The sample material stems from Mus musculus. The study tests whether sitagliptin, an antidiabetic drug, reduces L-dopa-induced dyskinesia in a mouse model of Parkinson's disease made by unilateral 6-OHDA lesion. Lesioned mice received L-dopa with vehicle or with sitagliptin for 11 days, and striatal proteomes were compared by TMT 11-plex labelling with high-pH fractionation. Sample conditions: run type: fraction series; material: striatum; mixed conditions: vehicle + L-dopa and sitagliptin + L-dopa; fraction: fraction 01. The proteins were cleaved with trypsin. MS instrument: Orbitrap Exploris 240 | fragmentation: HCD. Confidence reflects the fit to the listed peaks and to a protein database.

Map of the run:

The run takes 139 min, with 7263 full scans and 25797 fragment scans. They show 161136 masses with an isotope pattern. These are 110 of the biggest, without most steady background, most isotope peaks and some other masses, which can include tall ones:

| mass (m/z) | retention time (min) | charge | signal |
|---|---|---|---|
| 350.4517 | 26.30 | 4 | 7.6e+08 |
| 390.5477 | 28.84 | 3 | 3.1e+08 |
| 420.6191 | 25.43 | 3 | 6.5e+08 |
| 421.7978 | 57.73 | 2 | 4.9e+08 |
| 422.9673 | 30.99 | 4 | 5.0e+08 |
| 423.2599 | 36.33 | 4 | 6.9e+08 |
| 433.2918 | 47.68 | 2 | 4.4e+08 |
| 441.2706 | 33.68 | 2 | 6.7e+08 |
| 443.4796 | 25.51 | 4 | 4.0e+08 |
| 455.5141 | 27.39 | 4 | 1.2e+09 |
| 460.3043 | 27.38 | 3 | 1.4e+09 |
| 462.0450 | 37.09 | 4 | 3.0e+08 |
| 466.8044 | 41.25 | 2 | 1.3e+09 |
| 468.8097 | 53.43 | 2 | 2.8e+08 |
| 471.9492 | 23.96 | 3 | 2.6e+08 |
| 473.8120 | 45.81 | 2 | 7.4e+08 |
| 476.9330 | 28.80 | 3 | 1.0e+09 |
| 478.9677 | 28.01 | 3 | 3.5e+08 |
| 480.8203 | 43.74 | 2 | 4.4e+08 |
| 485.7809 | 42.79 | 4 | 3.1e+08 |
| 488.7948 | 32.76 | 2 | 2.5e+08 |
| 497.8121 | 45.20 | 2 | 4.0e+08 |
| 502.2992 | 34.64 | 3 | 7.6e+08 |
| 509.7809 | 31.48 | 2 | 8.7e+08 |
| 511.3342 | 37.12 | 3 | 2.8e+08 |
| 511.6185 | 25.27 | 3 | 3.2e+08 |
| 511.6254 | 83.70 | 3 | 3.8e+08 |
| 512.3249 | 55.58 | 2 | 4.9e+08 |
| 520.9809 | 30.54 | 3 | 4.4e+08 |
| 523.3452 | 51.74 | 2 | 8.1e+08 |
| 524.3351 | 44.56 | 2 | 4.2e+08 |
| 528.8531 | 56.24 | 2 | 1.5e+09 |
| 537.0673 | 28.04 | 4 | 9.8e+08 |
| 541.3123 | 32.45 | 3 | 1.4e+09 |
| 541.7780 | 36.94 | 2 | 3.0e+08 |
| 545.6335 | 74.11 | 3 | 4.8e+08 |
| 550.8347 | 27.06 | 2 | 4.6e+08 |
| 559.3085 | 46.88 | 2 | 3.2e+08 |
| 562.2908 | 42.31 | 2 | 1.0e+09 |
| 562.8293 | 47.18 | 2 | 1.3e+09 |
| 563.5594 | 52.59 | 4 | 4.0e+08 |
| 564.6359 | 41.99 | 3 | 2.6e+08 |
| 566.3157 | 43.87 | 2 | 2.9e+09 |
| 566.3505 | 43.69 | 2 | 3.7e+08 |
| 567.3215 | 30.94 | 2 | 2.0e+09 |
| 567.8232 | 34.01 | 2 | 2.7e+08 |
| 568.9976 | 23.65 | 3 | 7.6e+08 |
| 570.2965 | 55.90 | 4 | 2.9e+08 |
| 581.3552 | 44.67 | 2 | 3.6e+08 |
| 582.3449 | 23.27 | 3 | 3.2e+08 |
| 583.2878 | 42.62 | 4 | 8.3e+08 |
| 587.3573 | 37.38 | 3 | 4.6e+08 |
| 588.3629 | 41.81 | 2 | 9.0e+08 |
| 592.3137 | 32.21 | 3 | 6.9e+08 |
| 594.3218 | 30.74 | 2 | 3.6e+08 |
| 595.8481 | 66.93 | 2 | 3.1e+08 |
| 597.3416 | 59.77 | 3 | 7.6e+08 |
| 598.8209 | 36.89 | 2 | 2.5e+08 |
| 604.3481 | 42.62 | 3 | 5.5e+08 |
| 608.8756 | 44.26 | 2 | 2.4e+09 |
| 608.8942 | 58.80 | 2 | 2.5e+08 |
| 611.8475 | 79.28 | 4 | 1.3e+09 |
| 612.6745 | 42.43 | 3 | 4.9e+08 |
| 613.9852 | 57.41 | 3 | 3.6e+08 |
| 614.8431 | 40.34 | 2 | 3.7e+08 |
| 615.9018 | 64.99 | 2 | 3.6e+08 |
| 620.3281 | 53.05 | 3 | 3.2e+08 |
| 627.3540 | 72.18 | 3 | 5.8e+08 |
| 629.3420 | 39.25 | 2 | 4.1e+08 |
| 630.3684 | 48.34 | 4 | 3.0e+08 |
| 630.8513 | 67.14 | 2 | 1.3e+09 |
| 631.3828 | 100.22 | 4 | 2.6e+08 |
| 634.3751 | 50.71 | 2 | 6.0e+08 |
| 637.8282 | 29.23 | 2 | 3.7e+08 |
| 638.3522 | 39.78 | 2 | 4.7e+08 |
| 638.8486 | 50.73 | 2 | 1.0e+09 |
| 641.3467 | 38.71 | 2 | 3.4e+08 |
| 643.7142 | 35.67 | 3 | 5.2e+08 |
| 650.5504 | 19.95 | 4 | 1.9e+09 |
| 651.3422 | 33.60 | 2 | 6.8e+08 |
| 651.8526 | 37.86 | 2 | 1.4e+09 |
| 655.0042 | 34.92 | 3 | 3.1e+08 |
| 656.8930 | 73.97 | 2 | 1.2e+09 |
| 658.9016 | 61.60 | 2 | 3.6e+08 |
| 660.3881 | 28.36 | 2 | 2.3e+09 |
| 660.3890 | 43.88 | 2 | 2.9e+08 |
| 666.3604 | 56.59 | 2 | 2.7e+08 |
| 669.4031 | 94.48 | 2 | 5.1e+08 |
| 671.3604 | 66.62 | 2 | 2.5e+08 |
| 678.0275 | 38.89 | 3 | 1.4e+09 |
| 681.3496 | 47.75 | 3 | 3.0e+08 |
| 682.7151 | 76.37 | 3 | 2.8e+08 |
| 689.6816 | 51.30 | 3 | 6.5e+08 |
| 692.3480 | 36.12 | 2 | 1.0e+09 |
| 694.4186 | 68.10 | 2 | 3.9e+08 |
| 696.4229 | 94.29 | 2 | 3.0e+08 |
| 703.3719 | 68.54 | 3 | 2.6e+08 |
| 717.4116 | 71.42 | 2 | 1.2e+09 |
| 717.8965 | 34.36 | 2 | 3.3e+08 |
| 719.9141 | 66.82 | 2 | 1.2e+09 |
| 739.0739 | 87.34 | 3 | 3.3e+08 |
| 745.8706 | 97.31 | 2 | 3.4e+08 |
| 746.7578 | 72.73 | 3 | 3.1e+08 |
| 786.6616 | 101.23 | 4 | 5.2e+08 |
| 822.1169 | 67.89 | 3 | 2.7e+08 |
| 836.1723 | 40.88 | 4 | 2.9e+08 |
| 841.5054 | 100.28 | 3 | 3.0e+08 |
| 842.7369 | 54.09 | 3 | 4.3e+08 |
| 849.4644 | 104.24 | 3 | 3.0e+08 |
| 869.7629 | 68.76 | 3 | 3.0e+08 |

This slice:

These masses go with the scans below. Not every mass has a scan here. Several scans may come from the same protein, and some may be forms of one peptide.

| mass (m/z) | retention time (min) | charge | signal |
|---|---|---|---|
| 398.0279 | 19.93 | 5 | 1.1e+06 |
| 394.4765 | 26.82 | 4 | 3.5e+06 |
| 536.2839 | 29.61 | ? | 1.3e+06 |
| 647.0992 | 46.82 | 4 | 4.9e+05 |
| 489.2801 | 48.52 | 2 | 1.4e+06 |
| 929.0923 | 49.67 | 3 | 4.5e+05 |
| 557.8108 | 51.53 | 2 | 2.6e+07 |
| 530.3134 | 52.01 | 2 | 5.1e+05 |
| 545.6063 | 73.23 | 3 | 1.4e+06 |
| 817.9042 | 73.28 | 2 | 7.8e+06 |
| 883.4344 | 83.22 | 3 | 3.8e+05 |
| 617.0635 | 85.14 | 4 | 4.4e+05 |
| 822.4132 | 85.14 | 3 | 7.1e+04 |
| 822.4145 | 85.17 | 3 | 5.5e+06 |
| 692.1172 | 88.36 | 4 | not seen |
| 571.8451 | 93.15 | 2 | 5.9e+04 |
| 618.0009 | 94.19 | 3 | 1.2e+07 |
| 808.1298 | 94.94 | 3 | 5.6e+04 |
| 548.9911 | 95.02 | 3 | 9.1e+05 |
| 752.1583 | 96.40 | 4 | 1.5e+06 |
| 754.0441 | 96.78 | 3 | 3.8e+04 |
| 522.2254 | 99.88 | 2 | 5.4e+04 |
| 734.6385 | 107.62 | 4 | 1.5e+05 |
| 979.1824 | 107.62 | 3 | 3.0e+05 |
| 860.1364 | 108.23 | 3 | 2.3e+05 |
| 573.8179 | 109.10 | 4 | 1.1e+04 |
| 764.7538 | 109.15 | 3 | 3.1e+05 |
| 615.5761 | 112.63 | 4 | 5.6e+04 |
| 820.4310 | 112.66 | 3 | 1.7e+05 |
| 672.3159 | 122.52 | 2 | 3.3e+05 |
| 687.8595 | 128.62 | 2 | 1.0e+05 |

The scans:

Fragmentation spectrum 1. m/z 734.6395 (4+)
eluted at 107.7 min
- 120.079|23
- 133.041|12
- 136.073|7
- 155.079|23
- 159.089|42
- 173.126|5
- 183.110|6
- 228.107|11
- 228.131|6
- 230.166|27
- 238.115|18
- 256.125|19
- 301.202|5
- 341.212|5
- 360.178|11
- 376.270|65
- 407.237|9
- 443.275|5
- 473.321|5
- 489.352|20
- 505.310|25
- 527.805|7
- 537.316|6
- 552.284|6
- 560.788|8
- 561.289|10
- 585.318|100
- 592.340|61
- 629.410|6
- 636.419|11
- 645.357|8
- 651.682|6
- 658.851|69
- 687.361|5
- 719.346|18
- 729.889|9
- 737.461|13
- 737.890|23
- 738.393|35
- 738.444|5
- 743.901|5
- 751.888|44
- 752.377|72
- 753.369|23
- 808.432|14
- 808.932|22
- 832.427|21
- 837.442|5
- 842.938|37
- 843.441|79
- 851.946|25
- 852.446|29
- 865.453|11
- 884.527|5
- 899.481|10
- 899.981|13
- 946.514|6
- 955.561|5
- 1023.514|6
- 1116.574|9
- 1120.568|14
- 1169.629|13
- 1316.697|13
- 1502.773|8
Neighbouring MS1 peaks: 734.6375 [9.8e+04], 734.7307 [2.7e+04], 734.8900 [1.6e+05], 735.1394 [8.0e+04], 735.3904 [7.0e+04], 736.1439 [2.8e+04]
Proposed peptide: [TMT6plex]-AQLRDIQDFWISLPGTLC[Carbamidomethyl]SEK[TMT6plex] [almost certain, 99%]
Protein: Glypican-1 (Gpc1, Q9QZF2)
Fragment assignments: 120.079: Imm-F, 133.041: Imm-C(cam), 155.079: internal PG, 159.089: Imm-W, 230.166: intact tag, 238.115: internal PGT-H2O, 256.125: internal PGT, 301.202: b(1), 341.212: b(4)-NH3++, 376.270: y(1), 407.237: b(5)++, 505.310: y(2), 527.805: b(7)++, 560.788: y(8)++, 561.289: y(8)++ iso1, 585.318: b(8)++, 592.340: y(3), 658.851: b(9)++, 751.888: b(10)++, 808.432: b(11)++, 808.932: b(11)++ iso1, 842.938: b(12)-H2O++, 851.946: b(12)++, 852.446: b(12)++ iso1, 865.453: y(5), 899.481: b(13)-H2O++, 899.981: b(13)-NH3++, 1023.514: y(7), 1120.568: y(8), 1169.629: b(8), 1316.697: b(9), 1502.773: b(10)

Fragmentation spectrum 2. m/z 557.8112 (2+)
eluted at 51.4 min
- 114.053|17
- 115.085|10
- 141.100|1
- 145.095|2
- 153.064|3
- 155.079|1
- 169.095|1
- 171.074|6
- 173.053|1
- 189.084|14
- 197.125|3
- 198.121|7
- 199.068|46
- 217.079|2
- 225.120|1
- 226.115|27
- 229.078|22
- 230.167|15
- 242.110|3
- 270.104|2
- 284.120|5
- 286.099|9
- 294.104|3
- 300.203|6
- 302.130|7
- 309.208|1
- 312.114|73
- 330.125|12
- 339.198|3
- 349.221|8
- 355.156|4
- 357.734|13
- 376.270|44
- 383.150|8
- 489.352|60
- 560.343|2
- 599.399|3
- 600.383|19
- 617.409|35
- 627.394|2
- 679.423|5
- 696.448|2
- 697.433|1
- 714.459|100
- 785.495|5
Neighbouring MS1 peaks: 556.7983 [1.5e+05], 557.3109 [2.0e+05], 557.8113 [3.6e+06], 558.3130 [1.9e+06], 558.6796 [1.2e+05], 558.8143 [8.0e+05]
Proposed peptide: [Acetyl]-ADTAPQLK[TMT6plex] [almost certain, 99%]
Protein: m7GpppX diphosphatase (Dcps, Q9DAR7)
Fragment assignments: 114.053: b(1), 141.100: internal AP-CO, 169.095: internal AP, 189.084: internal DT-CO, 198.121: internal PQ-CO, 199.068: internal DT-H2O, 217.079: internal DT, 226.115: internal PQ, 229.078: b(2), 230.167: intact tag, 302.130: a(3), 312.114: b(3)-H2O, 330.125: b(3), 339.198: internal PQL, 349.221: y(4)-NH3++, 357.734: y(4)++, 376.270: y(1), 383.150: b(4)-H2O, 489.352: y(2), 599.399: y(3)-H2O, 600.383: y(3)-NH3, 617.409: y(3), 696.448: y(4)-H2O, 697.433: y(4)-NH3, 714.459: y(4), 785.495: y(5)

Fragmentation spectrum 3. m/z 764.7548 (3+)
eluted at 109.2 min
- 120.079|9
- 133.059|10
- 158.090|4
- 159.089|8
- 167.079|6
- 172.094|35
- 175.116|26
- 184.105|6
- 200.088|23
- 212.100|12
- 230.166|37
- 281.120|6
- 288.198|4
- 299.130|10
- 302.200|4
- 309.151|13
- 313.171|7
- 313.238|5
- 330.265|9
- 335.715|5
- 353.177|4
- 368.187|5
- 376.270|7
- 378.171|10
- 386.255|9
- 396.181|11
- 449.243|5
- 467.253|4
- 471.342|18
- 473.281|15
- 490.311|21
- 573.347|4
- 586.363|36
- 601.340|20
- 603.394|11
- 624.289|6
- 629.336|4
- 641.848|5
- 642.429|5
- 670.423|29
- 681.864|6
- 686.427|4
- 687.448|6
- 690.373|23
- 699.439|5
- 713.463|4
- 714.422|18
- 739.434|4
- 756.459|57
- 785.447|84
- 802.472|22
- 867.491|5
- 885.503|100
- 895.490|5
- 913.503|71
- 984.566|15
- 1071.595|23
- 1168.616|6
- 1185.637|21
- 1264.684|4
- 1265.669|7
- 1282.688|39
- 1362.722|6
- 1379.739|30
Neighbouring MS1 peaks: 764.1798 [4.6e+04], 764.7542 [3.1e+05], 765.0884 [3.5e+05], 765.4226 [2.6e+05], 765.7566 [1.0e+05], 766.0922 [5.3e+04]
Proposed peptide: [TMT6plex]-VLK[Succinyl]DQPPNSVEGLLNALR [highly likely, 90%]
Protein: CYFIP-related Rac1 interactor B (Cyrib, Q921M7)
Fragment assignments: 158.090: y(1)-NH3, 175.116: y(1), 184.105: internal PN-CO, 212.100: internal PN, 230.166: intact tag, 281.120: internal PNS-H2O, 288.198: y(2), 299.130: internal PNS, 309.151: internal PPN, 335.715: b(3)++, 396.181: internal PPNS, 624.289: internal PPNSVE, 641.848: y(12)++, 642.429: a(3), 670.423: b(3), 681.864: y(13)-NH3++, 690.373: y(13)++, 699.439: y(6), 739.434: y(7)-NH3, 756.459: y(7), 785.447: b(4), 867.491: y(8)-H2O, 885.503: y(8), 895.490: b(5)-H2O, 913.503: b(5), 984.566: y(9), 1071.595: y(10), 1168.616: y(11)-NH3, 1185.637: y(11), 1264.684: y(12)-H2O, 1265.669: y(12)-NH3, 1282.688: y(12), 1362.722: y(13)-NH3, 1379.739: y(13)

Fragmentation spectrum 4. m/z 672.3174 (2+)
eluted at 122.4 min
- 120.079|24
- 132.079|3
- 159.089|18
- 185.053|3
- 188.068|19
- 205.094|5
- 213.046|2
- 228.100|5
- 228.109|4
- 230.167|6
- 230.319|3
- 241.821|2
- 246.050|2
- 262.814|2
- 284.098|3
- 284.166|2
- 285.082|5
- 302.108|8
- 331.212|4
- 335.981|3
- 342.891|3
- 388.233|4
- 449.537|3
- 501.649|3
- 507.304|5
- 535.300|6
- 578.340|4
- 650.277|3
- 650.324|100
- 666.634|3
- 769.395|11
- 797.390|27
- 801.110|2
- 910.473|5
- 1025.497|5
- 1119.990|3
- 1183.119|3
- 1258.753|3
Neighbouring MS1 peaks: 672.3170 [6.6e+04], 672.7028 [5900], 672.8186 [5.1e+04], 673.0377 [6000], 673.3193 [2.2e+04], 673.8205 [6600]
Proposed peptide: [TMT6plex]-TGFDFLDNW [almost certain, 99%]
Protein: Uncharacterized protein C1orf198 homolog (Q8C3W1)
Fragment assignments: 120.079: Imm-F, 159.089: Imm-W, 205.094: y(1), 230.167: intact tag, 302.108: y(2)-NH3, 331.212: b(1), 388.233: b(2), 507.304: a(3), 535.300: b(3), 650.324: b(4), 769.395: a(5), 797.390: b(5), 910.473: b(6), 1025.497: b(7)

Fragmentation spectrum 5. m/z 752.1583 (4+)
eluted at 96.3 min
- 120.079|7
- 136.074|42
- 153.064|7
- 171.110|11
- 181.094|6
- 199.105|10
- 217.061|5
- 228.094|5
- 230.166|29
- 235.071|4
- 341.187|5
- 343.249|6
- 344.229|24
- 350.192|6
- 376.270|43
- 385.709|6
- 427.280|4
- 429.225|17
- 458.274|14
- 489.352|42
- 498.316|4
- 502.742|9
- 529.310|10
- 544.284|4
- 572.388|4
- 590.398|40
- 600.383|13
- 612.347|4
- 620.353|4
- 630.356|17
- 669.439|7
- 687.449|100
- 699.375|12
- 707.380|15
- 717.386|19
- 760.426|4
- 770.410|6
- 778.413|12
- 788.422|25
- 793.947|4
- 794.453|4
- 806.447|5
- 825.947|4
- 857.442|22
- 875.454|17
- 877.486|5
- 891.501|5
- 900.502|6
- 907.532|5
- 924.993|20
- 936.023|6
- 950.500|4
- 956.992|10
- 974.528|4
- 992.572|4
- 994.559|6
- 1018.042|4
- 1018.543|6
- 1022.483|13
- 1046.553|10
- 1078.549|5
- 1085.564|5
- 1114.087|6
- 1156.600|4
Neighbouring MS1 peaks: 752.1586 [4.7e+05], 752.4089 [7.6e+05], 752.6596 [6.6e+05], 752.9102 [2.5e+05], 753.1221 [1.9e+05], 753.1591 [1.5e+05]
Proposed peptide: [TMT6plex]-IDATSASM[Oxidation]LASK[TMT6plex]FDVSGYPTIK[TMT6plex] [almost certain, 99%]
Protein: Protein disulfide-isomerase A4 (Pdia4, P08003)
Fragment assignments: 120.079: Imm-F, 136.074: Imm-Y, 171.110: internal PT-CO, 181.094: internal PT-H2O, 199.105: internal PT, 217.061: internal SM[Oxidation]-H2O, 230.166: intact tag, 235.071: internal SM[Oxidation], 343.249: b(1), 344.229: y(4)++, 376.270: y(1), 458.274: b(2), 489.352: y(2), 529.310: b(3), 572.388: y(3)-H2O, 590.398: y(3), 612.347: b(4)-H2O, 620.353: internal K[TMT6plex]FD, 630.356: b(4), 669.439: y(4)-H2O, 687.449: y(4), 699.375: b(5)-H2O, 707.380: internal SK[TMT6plex]FD, 717.386: b(5), 760.426: a(6), 770.410: b(6)-H2O, 788.422: b(6), 825.947: b(12)++, 857.442: b(7)-H2O, 875.454: b(7), 891.501: y(12)-H2O++, 900.502: y(12)++, 907.532: y(6), 936.023: y(13)++, 956.992: b(14)++, 992.572: y(14)++, 994.559: y(7), 1022.483: b(8), 1078.549: b(17)++

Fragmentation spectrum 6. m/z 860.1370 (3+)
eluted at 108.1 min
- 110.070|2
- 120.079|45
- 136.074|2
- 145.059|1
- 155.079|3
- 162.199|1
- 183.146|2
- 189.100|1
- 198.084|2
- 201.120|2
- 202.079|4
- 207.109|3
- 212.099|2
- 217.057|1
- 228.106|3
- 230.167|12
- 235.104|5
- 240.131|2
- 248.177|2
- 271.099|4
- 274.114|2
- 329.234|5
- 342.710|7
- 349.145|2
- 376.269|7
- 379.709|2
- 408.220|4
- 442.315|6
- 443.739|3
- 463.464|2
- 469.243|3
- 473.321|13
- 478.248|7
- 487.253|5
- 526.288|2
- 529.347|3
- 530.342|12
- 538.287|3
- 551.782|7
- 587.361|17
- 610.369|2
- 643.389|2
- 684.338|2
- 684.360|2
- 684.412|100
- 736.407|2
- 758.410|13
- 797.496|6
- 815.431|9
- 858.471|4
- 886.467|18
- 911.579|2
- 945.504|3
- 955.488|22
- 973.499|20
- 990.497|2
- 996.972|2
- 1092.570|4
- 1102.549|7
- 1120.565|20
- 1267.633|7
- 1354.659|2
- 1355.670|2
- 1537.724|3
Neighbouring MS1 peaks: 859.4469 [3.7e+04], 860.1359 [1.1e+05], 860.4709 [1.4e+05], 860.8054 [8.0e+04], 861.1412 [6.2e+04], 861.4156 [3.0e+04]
Proposed peptide: [TMT6plex]-VISNDGASFFSGGSLLIPGGPK[TMT6plex] [almost certain, 99%]
Protein: Nephrocystin-4 (Nphp4, P59240)
Fragment assignments: 120.079: Imm-F, 145.059: internal SG, 155.079: internal PG, 201.120: internal IS, 202.079: internal SN, 207.109: internal SF-CO, 212.099: internal PGG, 230.167: intact tag, 235.104: internal SF, 329.234: b(1), 342.710: y(5)++, 349.145: internal FSGG, 376.269: y(1), 442.315: b(2), 473.321: y(2), 529.347: b(3), 530.342: y(3), 587.361: y(4), 643.389: b(4), 684.412: y(5), 758.410: b(5), 797.496: y(6), 815.431: b(6), 858.471: a(7), 886.467: b(7), 945.504: a(8), 955.488: b(8)-H2O, 973.499: b(8), 1092.570: a(9), 1102.549: b(9)-H2O, 1120.565: b(9), 1267.633: b(10), 1354.659: b(11), 1355.670: b(11) iso1, 1537.724: b(14)-H2O

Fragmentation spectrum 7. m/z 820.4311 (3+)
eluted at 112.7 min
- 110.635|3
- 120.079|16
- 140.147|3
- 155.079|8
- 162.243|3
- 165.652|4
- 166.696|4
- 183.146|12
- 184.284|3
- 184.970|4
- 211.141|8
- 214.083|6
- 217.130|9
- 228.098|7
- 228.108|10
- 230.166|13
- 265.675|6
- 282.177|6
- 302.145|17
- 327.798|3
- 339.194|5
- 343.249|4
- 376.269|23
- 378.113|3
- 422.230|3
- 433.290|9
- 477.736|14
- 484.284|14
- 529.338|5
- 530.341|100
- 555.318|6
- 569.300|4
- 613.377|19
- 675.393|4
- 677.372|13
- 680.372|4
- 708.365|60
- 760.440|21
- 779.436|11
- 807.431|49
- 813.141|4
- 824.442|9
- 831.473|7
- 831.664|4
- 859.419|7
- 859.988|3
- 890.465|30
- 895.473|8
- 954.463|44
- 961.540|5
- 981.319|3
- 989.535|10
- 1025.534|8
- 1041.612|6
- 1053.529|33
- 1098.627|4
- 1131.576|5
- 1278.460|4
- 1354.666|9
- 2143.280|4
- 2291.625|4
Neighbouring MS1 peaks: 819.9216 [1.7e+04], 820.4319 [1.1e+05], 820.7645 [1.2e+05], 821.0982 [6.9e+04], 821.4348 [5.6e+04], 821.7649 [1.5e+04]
Proposed peptide: [TMT6plex]-LSYDVM[Oxidation]VPFGPLAFM[Oxidation]PGK[TMT6plex] [almost certain, 99%]
Protein: Unconventional prefoldin RPB5 interactor (Uri1, Q3TLD5)
Fragment assignments: 120.079: Imm-F, 155.079: internal GP, 183.146: internal PL-CO, 211.141: internal PL, 230.166: intact tag, 265.675: y(3)++, 282.177: internal PLA, 302.145: internal PFG, 339.194: y(4)++, 343.249: b(1), 376.269: y(1), 433.290: y(2), 530.341: y(3), 613.377: y(4)-CH4SO, 677.372: y(4), 680.372: a(4), 708.365: b(4), 760.440: y(5)-CH4SO, 779.436: a(5), 807.431: b(5), 824.442: y(5), 831.473: y(6)-CH4SO, 890.465: b(6)-CH4SO, 895.473: y(6), 954.463: b(6), 989.535: b(7)-CH4SO, 1025.534: a(7), 1041.612: y(8)-CH4SO, 1053.529: b(7), 1098.627: y(9)-CH4SO, 1354.666: b(10)

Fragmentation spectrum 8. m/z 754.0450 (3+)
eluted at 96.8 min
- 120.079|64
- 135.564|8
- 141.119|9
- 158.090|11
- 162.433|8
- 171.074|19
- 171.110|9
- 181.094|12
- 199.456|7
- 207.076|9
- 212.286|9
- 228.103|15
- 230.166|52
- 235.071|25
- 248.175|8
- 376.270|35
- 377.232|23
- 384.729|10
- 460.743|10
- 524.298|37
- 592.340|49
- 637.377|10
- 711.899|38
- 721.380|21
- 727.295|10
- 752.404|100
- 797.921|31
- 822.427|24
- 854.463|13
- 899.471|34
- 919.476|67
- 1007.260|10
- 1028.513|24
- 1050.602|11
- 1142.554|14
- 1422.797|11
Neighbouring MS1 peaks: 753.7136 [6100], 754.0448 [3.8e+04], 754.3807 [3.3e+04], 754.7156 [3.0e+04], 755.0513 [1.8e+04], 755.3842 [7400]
Proposed peptide: [TMT6plex]-FFLDFENAQPTESEK[TMT6plex] [almost certain, 99%]
Protein: CYFIP-related Rac1 interactor B (Cyrib, Q921M7)
Fragment assignments: 120.079: Imm-F, 230.166: intact tag, 376.270: y(1), 377.232: b(1), 524.298: b(2), 592.340: y(3), 637.377: b(3), 721.380: y(4), 752.404: b(4), 822.427: y(5), 899.471: b(5), 919.476: y(6), 1028.513: b(6), 1142.554: b(7)

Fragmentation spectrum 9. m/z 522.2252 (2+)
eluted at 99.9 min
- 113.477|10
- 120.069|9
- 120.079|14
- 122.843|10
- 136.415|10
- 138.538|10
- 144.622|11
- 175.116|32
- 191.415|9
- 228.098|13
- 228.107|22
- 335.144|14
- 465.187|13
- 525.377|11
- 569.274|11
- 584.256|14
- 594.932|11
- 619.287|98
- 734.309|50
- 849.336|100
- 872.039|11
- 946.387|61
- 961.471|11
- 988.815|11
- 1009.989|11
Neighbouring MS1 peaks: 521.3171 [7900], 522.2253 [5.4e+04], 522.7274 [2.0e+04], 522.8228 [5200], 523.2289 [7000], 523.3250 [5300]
Proposed peptide: none found

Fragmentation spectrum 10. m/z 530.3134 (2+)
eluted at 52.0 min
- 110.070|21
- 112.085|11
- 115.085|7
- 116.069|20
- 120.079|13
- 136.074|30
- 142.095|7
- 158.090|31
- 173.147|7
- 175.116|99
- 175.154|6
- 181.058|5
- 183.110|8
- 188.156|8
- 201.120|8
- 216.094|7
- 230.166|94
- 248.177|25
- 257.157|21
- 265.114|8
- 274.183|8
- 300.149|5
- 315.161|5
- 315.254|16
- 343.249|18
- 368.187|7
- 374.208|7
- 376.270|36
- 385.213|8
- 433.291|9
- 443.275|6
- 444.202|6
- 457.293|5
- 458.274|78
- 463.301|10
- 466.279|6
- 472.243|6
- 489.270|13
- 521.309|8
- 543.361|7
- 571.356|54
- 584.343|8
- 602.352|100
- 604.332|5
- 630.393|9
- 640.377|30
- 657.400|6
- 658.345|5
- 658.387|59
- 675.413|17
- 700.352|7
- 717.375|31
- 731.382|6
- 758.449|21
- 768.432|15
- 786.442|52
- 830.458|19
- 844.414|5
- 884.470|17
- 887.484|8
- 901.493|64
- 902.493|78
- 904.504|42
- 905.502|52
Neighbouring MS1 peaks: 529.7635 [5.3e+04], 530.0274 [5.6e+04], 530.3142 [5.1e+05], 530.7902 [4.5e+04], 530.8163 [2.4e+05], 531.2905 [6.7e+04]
Proposed peptide: [TMT6plex]-LDLSQVR [more likely than not, 65%]; alternatively [TMT6plex]-LDSLQVR [less likely, 10%]; alternatively none of these [less likely, 25%]
Two adjacent residues could be the other way round.
Fragment assignments under the best match: 112.085: Imm-R-NH3, 158.090: y(1)-NH3, 175.116: y(1), 183.110: internal LS-H2O, 201.120: internal LS, 216.094: internal SQ, 230.166: intact tag, 257.157: y(2)-NH3, 274.183: y(2), 315.161: internal SQV, 315.254: a(1), 343.249: b(1), 385.213: y(3)-NH3, 444.202: internal DLSQ, 458.274: b(2), 472.243: y(4)-NH3, 489.270: y(4), 521.309: precursor-H2O++, 543.361: a(3), 571.356: b(3), 584.343: y(5)-H2O, 602.352: y(5), 630.393: a(4), 640.377: b(4)-H2O, 658.387: b(4), 700.352: y(6)-NH3, 717.375: y(6), 758.449: a(5), 768.432: b(5)-H2O, 786.442: b(5)

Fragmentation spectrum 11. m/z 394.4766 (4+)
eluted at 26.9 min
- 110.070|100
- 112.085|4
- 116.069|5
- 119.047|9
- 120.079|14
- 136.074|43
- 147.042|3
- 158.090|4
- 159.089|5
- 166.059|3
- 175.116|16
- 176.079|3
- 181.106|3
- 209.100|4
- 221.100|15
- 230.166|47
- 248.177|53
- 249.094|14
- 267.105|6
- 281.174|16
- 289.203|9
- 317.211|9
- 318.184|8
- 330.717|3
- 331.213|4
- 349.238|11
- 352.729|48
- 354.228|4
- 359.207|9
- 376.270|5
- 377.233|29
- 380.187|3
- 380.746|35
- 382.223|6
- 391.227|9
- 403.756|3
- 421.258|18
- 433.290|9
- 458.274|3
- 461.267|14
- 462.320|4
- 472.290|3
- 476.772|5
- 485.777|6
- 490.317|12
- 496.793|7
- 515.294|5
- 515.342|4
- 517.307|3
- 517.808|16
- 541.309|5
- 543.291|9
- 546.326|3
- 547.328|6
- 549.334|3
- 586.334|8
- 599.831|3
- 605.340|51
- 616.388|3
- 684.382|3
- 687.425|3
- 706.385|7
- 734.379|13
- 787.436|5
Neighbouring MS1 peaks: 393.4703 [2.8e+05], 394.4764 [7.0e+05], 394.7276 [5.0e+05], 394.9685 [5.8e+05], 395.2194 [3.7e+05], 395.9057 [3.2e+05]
Proposed peptide: [TMT6plex]-FIDEHATK[TMT6plex]R [almost certain, 99%]
Protein: Protein disulfide-isomerase A4 (Pdia4, P08003)
Fragment assignments: 110.070: Imm-H, 112.085: Imm-R-NH3, 120.079: Imm-F, 158.090: y(1)-NH3, 175.116: y(1), 181.106: internal HA-CO, 209.100: internal HA, 230.166: intact tag, 249.094: internal EH-H2O, 267.105: internal EH, 281.174: y(5)+++, 317.211: y(3)++, 349.238: a(1), 352.729: y(4)++, 377.233: b(1), 421.258: y(5)++, 462.320: a(2), 476.772: y(6)-H2O++, 485.777: y(6)++, 490.317: b(2), 515.342: y(2)-NH3, 543.291: y(7)++, 599.831: y(8)++, 605.340: b(3), 616.388: y(3)-NH3, 687.425: y(4)-NH3, 706.385: a(4), 734.379: b(4)

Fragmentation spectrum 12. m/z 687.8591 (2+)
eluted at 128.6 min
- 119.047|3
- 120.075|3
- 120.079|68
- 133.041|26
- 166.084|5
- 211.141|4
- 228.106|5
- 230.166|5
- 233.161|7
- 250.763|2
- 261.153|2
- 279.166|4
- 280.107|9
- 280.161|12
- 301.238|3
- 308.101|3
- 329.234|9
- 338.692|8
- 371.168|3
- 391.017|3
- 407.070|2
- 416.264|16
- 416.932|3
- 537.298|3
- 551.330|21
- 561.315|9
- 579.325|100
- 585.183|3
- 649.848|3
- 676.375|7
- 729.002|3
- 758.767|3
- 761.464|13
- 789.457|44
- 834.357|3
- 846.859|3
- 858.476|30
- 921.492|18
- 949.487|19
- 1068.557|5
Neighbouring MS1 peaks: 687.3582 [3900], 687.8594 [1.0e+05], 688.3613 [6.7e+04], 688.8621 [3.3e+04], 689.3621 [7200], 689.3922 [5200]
Proposed peptide: [TMT6plex]-VSYPLC[Carbamidomethyl]FIF [almost certain, 99%]
Protein: Glia maturation factor beta (Gmfb, Q9CQI3) (or a close relative)
Fragment assignments: 120.079: Imm-F, 133.041: Imm-C(cam), 166.084: y(1), 211.141: internal PL, 230.166: intact tag, 261.153: y(2)-H2O, 279.166: y(2), 280.107: internal C[Carbamidomethyl]F-CO, 301.238: a(1), 308.101: internal C[Carbamidomethyl]F, 329.234: b(1), 371.168: internal PLC[Carbamidomethyl], 416.264: b(2), 551.330: a(3), 561.315: b(3)-H2O, 579.325: b(3), 676.375: b(4), 761.464: a(5), 789.457: b(5), 921.492: a(6), 949.487: b(6)

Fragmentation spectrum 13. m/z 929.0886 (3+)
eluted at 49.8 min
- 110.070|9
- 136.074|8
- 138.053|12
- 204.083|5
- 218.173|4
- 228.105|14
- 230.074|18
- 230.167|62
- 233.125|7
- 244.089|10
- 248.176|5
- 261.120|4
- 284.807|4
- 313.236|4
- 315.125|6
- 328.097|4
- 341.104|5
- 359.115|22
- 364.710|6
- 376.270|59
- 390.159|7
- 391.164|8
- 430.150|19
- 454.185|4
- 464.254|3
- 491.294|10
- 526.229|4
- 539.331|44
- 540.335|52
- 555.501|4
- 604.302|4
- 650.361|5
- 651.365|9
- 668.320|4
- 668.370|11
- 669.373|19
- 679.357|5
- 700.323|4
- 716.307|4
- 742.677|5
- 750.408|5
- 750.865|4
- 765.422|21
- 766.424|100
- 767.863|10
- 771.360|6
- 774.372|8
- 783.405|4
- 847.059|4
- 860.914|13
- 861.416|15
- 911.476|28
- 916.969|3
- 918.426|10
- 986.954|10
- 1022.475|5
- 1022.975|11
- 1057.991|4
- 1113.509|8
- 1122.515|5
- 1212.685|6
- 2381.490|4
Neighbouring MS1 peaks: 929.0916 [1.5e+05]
Proposed peptide: no peptide assigned

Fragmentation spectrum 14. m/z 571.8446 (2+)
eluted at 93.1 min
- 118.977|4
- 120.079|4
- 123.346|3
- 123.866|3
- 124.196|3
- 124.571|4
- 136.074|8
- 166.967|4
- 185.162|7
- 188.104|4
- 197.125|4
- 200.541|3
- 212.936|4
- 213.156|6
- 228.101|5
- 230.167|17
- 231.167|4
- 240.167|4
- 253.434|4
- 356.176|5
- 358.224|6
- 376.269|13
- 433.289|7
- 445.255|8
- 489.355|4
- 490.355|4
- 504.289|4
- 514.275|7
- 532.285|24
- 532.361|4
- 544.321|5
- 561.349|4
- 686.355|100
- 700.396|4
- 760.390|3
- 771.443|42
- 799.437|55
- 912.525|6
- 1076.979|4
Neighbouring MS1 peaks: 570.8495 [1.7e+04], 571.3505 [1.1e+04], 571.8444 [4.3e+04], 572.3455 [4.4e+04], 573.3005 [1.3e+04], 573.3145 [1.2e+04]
Proposed peptide: [TMT6plex]-GASSPGILVL [almost certain, 99%]
Protein: Rho guanine nucleotide exchange factor 7 (Arhgef7, Q9ES28)
Fragment assignments: 213.156: y(2)-H2O, 230.167: intact tag, 231.167: y(2), 358.224: b(2), 445.255: b(3), 504.289: a(4), 514.275: b(4)-H2O, 532.285: b(4), 686.355: b(6), 771.443: a(7), 799.437: b(7), 912.525: b(8)

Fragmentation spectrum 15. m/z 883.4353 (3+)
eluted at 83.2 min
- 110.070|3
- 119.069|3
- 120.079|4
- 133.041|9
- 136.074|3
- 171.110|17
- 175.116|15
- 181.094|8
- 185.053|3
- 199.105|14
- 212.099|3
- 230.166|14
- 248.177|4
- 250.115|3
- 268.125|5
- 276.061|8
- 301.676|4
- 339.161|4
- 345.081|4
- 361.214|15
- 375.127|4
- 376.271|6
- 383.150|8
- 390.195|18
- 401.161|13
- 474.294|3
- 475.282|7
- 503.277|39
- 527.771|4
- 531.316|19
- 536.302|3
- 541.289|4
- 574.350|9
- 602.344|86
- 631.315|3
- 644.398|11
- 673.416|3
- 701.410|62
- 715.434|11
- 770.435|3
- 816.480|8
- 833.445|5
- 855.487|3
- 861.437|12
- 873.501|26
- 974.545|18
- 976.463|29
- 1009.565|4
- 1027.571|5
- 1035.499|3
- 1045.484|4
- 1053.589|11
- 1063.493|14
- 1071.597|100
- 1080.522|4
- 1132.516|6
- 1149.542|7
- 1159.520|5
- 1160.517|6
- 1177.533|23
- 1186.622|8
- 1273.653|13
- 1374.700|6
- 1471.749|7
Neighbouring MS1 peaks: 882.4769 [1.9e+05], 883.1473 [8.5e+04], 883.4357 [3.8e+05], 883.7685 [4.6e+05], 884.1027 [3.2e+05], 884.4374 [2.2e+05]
Proposed peptide: [TMT6plex]-C[Carbamidomethyl]LVVC[Carbamidomethyl]DSNPTSDPTGTALGISVR [almost certain, 99%]
Protein: Cerebellin-1 (Cbln1, Q9R171)
Fragment assignments: 133.041: Imm-C(cam), 171.110: internal LG, 175.116: y(1), 181.094: internal PT-H2O, 199.105: internal PT, 212.099: internal NP, 230.166: intact tag, 276.061: internal C[Carbamidomethyl]D, 361.214: y(3), 375.127: internal VC[Carbamidomethyl]D, 390.195: b(1), 401.161: internal PTSD, 474.294: y(4), 475.282: a(2), 503.277: b(2), 531.316: y(5), 536.302: y(11)++, 541.289: internal PTGTAL, 574.350: a(3), 602.344: b(3), 644.398: y(6), 673.416: a(4), 701.410: b(4), 715.434: y(7), 816.480: y(8), 833.445: a(5), 855.487: y(9)-H2O, 861.437: b(5), 873.501: y(9), 974.545: y(10), 976.463: b(6), 1035.499: a(7), 1045.484: b(7)-H2O, 1053.589: y(11)-H2O, 1063.493: b(7), 1071.597: y(11), 1149.542: a(8), 1159.520: b(8)-H2O, 1160.517: b(8)-NH3, 1177.533: b(8), 1186.622: y(12), 1273.653: y(13), 1374.700: y(14), 1471.749: y(15)

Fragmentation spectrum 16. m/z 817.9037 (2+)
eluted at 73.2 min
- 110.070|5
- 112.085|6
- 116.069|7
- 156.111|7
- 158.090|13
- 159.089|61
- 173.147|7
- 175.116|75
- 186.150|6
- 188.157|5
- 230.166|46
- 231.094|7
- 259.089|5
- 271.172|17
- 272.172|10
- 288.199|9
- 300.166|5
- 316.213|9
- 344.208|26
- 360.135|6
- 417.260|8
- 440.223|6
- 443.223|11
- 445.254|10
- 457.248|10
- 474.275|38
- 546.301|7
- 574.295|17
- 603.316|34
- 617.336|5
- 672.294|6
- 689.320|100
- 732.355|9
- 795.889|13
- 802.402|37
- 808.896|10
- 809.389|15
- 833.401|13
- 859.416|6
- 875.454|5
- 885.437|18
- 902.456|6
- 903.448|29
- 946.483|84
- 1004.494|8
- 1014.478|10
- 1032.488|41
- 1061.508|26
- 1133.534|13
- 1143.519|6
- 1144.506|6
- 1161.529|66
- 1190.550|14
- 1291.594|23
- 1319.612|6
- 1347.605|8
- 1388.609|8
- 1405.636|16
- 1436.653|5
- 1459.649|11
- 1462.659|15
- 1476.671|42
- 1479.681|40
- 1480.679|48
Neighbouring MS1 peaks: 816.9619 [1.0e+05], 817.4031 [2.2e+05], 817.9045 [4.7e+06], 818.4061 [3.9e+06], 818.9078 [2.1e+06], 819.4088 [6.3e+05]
Proposed peptide: [TMT6plex]-NTEDLTEEWLR [almost certain, 99%]
Protein: Glia maturation factor beta (Gmfb, Q9CQI3)
Fragment assignments: 112.085: Imm-R-NH3, 158.090: y(1)-NH3, 159.089: Imm-W, 175.116: y(1), 230.166: intact tag, 231.094: internal TE, 259.089: internal EE, 271.172: y(2)-NH3, 272.172: internal WL-CO, 288.199: y(2), 300.166: internal WL, 316.213: a(1), 344.208: b(1), 360.135: internal TEE, 417.260: a(2), 445.254: b(2), 457.248: y(3)-NH3, 474.275: y(3), 546.301: a(3), 574.295: b(3), 603.316: y(4), 672.294: b(4)-NH3, 689.320: b(4), 732.355: y(5), 802.402: b(5), 808.896: precursor-H2O++, 809.389: precursor-NH3++, 833.401: y(6), 875.454: a(6), 885.437: b(6)-H2O, 903.448: b(6), 946.483: y(7), 1004.494: a(7), 1014.478: b(7)-H2O, 1032.488: b(7), 1061.508: y(8), 1133.534: a(8), 1143.519: b(8)-H2O, 1144.506: b(8)-NH3, 1161.529: b(8), 1190.550: y(9), 1291.594: y(10), 1319.612: a(9), 1347.605: b(9)

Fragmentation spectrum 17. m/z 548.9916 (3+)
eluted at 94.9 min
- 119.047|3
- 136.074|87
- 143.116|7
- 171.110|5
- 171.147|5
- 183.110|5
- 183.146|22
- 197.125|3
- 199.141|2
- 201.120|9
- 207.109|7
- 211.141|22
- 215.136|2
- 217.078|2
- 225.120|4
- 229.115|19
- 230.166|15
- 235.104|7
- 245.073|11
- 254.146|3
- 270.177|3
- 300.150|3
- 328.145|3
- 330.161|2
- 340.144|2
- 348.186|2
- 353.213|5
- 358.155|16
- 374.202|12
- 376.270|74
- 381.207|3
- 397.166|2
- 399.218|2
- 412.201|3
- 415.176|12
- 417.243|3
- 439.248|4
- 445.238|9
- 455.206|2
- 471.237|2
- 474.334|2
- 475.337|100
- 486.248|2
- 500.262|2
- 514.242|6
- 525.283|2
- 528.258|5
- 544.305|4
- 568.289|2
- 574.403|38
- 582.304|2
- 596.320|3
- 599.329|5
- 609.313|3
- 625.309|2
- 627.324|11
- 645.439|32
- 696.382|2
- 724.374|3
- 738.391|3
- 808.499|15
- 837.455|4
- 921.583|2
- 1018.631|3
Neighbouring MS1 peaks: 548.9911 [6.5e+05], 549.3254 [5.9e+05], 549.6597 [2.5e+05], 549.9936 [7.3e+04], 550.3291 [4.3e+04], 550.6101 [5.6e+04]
Proposed peptide: unidentified

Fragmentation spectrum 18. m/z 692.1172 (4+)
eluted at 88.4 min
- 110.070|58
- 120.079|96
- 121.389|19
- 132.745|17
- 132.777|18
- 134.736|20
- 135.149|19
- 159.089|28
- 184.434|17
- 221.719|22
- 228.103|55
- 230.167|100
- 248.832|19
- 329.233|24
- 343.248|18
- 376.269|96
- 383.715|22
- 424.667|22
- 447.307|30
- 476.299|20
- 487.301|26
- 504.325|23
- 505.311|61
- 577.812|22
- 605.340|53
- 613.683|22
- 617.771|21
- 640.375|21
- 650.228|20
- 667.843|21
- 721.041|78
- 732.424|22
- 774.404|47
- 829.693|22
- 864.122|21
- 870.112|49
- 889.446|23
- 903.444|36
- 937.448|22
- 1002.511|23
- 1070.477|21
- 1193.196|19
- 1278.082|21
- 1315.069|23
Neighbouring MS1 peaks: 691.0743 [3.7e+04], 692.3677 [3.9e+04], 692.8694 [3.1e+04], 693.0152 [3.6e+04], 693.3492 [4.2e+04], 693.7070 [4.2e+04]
Proposed peptide: [TMT6plex]-VFEIRNTEDLTEEWLREK[TMT6plex] [highly likely, 90%]
Protein: Glia maturation factor beta (Gmfb, Q9CQI3)
Fragment assignments: 120.079: Imm-F, 159.089: Imm-W, 230.167: intact tag, 329.233: b(1), 376.269: y(1), 476.299: b(2), 487.301: y(2)-H2O, 505.311: y(2), 605.340: b(3), 721.041: y(15)+++, 774.404: b(11)++, 889.446: y(12)++, 903.444: b(13)++

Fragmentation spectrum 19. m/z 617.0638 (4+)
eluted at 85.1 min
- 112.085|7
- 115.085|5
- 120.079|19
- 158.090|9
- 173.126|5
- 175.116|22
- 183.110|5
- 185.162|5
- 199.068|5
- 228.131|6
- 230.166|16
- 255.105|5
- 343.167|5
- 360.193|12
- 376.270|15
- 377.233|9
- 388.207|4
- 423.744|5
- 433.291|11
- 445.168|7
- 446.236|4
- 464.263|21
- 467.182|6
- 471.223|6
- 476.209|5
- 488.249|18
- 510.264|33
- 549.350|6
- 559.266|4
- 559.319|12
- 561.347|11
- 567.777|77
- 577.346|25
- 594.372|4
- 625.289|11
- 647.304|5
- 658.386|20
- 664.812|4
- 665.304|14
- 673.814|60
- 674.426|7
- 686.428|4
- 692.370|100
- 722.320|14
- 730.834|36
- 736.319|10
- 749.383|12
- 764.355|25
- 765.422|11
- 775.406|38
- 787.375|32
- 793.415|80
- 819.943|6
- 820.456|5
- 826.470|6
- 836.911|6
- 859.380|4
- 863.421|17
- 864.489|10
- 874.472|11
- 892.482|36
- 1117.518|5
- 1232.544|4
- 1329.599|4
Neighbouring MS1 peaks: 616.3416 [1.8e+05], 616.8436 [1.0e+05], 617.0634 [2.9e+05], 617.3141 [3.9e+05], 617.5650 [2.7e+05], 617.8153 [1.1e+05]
Proposed peptide: [TMT6plex]-FSLDTVINPDDRVFEQGGAR [almost certain, 99%]
Protein: Iron-sulfur cluster assembly 2 homolog, mitochondrial (Isca2, Q9DCB8)
Fragment assignments: 112.085: Imm-R-NH3, 120.079: Imm-F, 158.090: y(1)-NH3, 175.116: y(1), 228.131: internal IN, 230.166: intact tag, 343.167: y(4)-NH3, 360.193: y(4), 377.233: b(1), 464.263: b(2), 471.223: y(5)-NH3, 488.249: y(5), 510.264: y(9)++, 549.350: a(3), 559.266: y(10)-NH3++, 567.777: y(10)++, 577.346: b(3), 625.289: y(11)++, 664.812: y(12)-H2O++, 665.304: y(12)-NH3++, 673.814: y(12)++, 692.370: b(4), 722.320: y(13)-NH3++, 730.834: y(13)++, 764.355: y(7), 765.422: a(5), 775.406: b(5)-H2O, 787.375: y(14)++, 793.415: b(5), 836.911: y(15)++, 863.421: y(8), 864.489: a(6), 874.472: b(6)-H2O, 892.482: b(6), 1117.518: y(10)-NH3, 1232.544: y(11)-NH3, 1329.599: y(12)-NH3

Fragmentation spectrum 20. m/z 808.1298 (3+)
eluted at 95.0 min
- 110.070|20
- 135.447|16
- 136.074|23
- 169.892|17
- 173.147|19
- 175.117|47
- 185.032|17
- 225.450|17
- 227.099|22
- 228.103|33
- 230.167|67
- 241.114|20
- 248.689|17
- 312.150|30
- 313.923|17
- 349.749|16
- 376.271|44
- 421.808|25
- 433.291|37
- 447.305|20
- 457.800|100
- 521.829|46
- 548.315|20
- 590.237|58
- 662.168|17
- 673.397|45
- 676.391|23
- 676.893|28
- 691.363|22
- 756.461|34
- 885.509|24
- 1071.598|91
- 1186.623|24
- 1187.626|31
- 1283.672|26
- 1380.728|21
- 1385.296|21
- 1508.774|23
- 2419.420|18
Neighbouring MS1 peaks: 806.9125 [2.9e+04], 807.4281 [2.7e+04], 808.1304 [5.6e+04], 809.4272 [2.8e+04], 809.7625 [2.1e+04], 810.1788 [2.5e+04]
Compared with scan 3, this peptide measures about 130.12 Da heavier. Shared peaks include that scan's y(1), y(7), y(8) and y(10).
Proposed peptide: [TMT6plex]-VLK[TMT6plex]DQPPN[Deamidated]SVEGLLNALR [highly likely, 90%]
Protein: CYFIP-related Rac1 interactor B (Cyrib, Q921M7)
Fragment assignments: 175.117: y(1), 230.167: intact tag, 457.800: b(4)++, 521.829: b(5)++, 676.391: b(8)++, 676.893: b(8)++ iso1, 756.461: y(7), 885.509: y(8), 1071.598: y(10), 1186.623: y(11), 1187.626: y(11) iso1, 1283.672: y(12), 1380.728: y(13), 1508.774: y(14)

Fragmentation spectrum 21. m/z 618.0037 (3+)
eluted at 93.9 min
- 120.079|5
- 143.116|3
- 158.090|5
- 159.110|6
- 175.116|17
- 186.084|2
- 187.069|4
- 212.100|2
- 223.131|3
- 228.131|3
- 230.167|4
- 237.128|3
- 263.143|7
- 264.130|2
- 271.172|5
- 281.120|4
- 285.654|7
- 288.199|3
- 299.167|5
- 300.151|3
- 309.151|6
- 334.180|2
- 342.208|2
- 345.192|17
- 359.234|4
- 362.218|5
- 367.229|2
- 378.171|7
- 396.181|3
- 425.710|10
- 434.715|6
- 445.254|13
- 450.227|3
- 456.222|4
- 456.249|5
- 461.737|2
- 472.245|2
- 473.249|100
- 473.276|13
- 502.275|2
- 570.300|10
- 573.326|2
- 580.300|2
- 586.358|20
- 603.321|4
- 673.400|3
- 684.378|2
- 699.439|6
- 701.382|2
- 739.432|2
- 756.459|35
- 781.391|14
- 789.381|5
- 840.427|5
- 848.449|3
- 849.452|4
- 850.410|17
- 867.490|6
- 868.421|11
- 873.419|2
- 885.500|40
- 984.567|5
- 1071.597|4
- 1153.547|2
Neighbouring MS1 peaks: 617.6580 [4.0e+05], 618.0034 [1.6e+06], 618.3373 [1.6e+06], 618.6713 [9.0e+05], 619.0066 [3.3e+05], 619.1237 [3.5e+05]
Compared with scan 3, this peptide measures about 440.25 Da lighter. Shared peaks include that scan's y(1), y(2), y(6), y(7), y(8), y(9) and y(10). Shifted by that mass: that scan's b(4) to 345.192 (b(1) here), b(5) to 473.249 (b(2) here).
Proposed peptide: [TMT6plex]-DQPPNSVEGLLNALR [almost certain, 99%]
Protein: CYFIP-related Rac1 interactor B (Cyrib, Q921M7)
Fragment assignments: 158.090: y(1)-NH3, 175.116: y(1), 186.084: internal NA, 187.069: internal EG, 212.100: internal PN, 228.131: internal LN, 230.167: intact tag, 271.172: y(2)-NH3, 288.199: y(2), 299.167: internal LNA, 300.151: internal EGL, 309.151: internal PPN, 342.208: y(3)-NH3, 345.192: b(1), 359.234: y(3), 396.181: internal PPNS, 445.254: a(2), 456.222: b(2)-NH3, 456.249: y(4)-NH3, 473.249: b(2), 473.276: y(4), 570.300: b(3), 586.358: y(5), 699.439: y(6), 739.432: y(7)-NH3, 756.459: y(7), 781.391: b(5), 840.427: a(6), 850.410: b(6)-H2O, 867.490: y(8)-H2O, 868.421: b(6), 885.500: y(8), 984.567: y(9), 1071.597: y(10), 1153.547: b(9)

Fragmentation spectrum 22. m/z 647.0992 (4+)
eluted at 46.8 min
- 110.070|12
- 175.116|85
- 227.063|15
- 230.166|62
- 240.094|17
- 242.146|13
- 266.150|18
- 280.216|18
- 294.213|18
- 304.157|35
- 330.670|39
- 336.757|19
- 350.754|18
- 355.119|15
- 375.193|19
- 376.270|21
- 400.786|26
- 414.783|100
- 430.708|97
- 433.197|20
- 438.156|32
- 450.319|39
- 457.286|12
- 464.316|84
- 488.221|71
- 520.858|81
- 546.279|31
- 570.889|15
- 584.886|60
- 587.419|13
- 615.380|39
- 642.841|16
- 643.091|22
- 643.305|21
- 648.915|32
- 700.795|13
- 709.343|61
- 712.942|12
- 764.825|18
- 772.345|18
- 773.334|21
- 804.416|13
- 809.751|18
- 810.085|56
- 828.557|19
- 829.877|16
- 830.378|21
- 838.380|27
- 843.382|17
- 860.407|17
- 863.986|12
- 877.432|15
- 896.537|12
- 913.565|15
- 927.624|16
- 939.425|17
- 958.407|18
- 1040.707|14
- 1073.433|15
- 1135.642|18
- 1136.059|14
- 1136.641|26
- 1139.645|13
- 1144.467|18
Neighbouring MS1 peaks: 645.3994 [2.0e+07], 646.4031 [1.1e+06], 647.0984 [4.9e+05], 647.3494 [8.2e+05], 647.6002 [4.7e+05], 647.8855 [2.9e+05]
Proposed peptide: [TMT6plex]-K[TMT6plex]IQVLQQQADDAEERAER [almost certain, 99%]
Protein: Isoform 2 of Tropomyosin alpha-3 chain (Tpm3, P21107-2) (or a close relative)
Fragment assignments: 175.116: y(1), 230.166: intact tag, 242.146: internal IQ, 266.150: y(4)++, 294.213: b(1)++, 304.157: y(2), 330.670: y(5)++, 350.754: b(2)++, 375.193: y(3), 414.783: b(3)++, 430.708: y(7)++, 464.316: b(4)++, 488.221: y(8)++, 520.858: b(5)++, 584.886: b(6)++, 587.419: b(1), 642.841: precursor-NH3++++, 643.091: precursor-NH3++++ iso1, 643.305: y(5)-NH3, 648.915: b(7)++, 700.795: y(12)-NH3++, 712.942: b(8)++, 764.825: y(13)-NH3++, 772.345: y(6)-NH3, 773.334: y(13)++, 828.557: b(3), 829.877: y(14)++, 830.378: y(14)++ iso1, 843.382: y(7)-NH3, 860.407: y(7), 927.624: b(4), 958.407: y(8)-NH3, 1040.707: b(5), 1073.433: y(9)-NH3, 1144.467: y(10)-NH3

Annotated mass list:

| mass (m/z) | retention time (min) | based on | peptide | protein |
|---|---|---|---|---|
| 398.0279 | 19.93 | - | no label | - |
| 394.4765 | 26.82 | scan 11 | [TMT6plex]-FIDEHATK[TMT6plex]R | Pdia4 |
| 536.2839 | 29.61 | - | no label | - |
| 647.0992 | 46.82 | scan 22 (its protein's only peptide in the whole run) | [TMT6plex]-K[TMT6plex]IQVLQQQADDAEERAER | Tpm3 (or a close relative) (rests on one peptide) |
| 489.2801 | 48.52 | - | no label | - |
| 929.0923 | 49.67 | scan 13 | no label | - |
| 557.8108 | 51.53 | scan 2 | [Acetyl]-ADTAPQLK[TMT6plex] | Dcps |
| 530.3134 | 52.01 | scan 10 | [TMT6plex]-LDLSQVR (uncertain) | - |
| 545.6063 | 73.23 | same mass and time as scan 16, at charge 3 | [TMT6plex]-NTEDLTEEWLR | Gmfb |
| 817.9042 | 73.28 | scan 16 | [TMT6plex]-NTEDLTEEWLR | Gmfb |
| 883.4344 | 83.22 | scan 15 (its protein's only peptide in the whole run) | [TMT6plex]-C[Carbamidomethyl]LVVC[Carbamidomethyl]DSNPTSDPTGTALGISVR | Cbln1 (rests on one peptide) |
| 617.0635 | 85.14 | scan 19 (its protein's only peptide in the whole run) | [TMT6plex]-FSLDTVINPDDRVFEQGGAR | Isca2 (rests on one peptide) |
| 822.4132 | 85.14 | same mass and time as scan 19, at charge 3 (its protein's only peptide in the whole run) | [TMT6plex]-FSLDTVINPDDRVFEQGGAR | Isca2 (rests on one peptide) |
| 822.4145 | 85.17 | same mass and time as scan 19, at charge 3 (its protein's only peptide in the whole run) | [TMT6plex]-FSLDTVINPDDRVFEQGGAR | Isca2 (rests on one peptide) |
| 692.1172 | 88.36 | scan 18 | [TMT6plex]-VFEIRNTEDLTEEWLREK[TMT6plex] | Gmfb |
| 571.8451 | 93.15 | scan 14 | [TMT6plex]-GASSPGILVL | Arhgef7 |
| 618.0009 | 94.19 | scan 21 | [TMT6plex]-DQPPNSVEGLLNALR | Cyrib |
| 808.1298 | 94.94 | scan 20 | [TMT6plex]-VLK[TMT6plex]DQPPN[Deamidated]SVEGLLNALR | Cyrib |
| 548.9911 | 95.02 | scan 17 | no label | - |
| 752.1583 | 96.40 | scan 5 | [TMT6plex]-IDATSASM[Oxidation]LASK[TMT6plex]FDVSGYPTIK[TMT6plex] | Pdia4 |
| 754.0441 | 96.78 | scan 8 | [TMT6plex]-FFLDFENAQPTESEK[TMT6plex] | Cyrib |
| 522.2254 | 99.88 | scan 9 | no label | - |
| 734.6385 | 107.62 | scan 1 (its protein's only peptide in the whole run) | [TMT6plex]-AQLRDIQDFWISLPGTLC[Carbamidomethyl]SEK[TMT6plex] | Gpc1 (rests on one peptide) |
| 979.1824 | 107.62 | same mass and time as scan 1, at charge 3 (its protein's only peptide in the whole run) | [TMT6plex]-AQLRDIQDFWISLPGTLC[Carbamidomethyl]SEK[TMT6plex] | Gpc1 (rests on one peptide) |
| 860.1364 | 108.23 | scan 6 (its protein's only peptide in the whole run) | [TMT6plex]-VISNDGASFFSGGSLLIPGGPK[TMT6plex] | Nphp4 (rests on one peptide) |
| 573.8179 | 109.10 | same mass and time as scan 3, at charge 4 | [TMT6plex]-VLK[Succinyl]DQPPNSVEGLLNALR | Cyrib |
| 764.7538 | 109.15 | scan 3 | [TMT6plex]-VLK[Succinyl]DQPPNSVEGLLNALR | Cyrib |
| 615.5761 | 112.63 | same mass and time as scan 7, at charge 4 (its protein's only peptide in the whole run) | [TMT6plex]-LSYDVM[Oxidation]VPFGPLAFM[Oxidation]PGK[TMT6plex] | Uri1 (rests on one peptide) |
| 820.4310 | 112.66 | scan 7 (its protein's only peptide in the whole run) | [TMT6plex]-LSYDVM[Oxidation]VPFGPLAFM[Oxidation]PGK[TMT6plex] | Uri1 (rests on one peptide) |
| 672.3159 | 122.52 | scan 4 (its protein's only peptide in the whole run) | [TMT6plex]-TGFDFLDNW | Uncharacterized protein C1orf198 homolog (Q8C3W1) (rests on one peptide) |
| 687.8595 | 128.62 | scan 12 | [TMT6plex]-VSYPLC[Carbamidomethyl]FIF | Gmfb (or a close relative) |

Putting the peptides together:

- Scans 3, 8, 20 and 21: 3 peptides of CYFIP-related Rac1 interactor B (Cyrib, Q921M7). These scans cover residues 19-33 and 287-304 of its 324 residues.
- Scans 5 and 11: 2 peptides of Protein disulfide-isomerase A4 (Pdia4, P08003). These scans cover residues 113-134 and 623-631 of its 638 residues.
- Scans 12, 16 and 18: 3 peptides of Glia maturation factor beta (Gmfb, Q9CQI3). These scans cover residues 82-90 and 120-137 of its 142 residues. 1 of the peptides could also come from a close relative.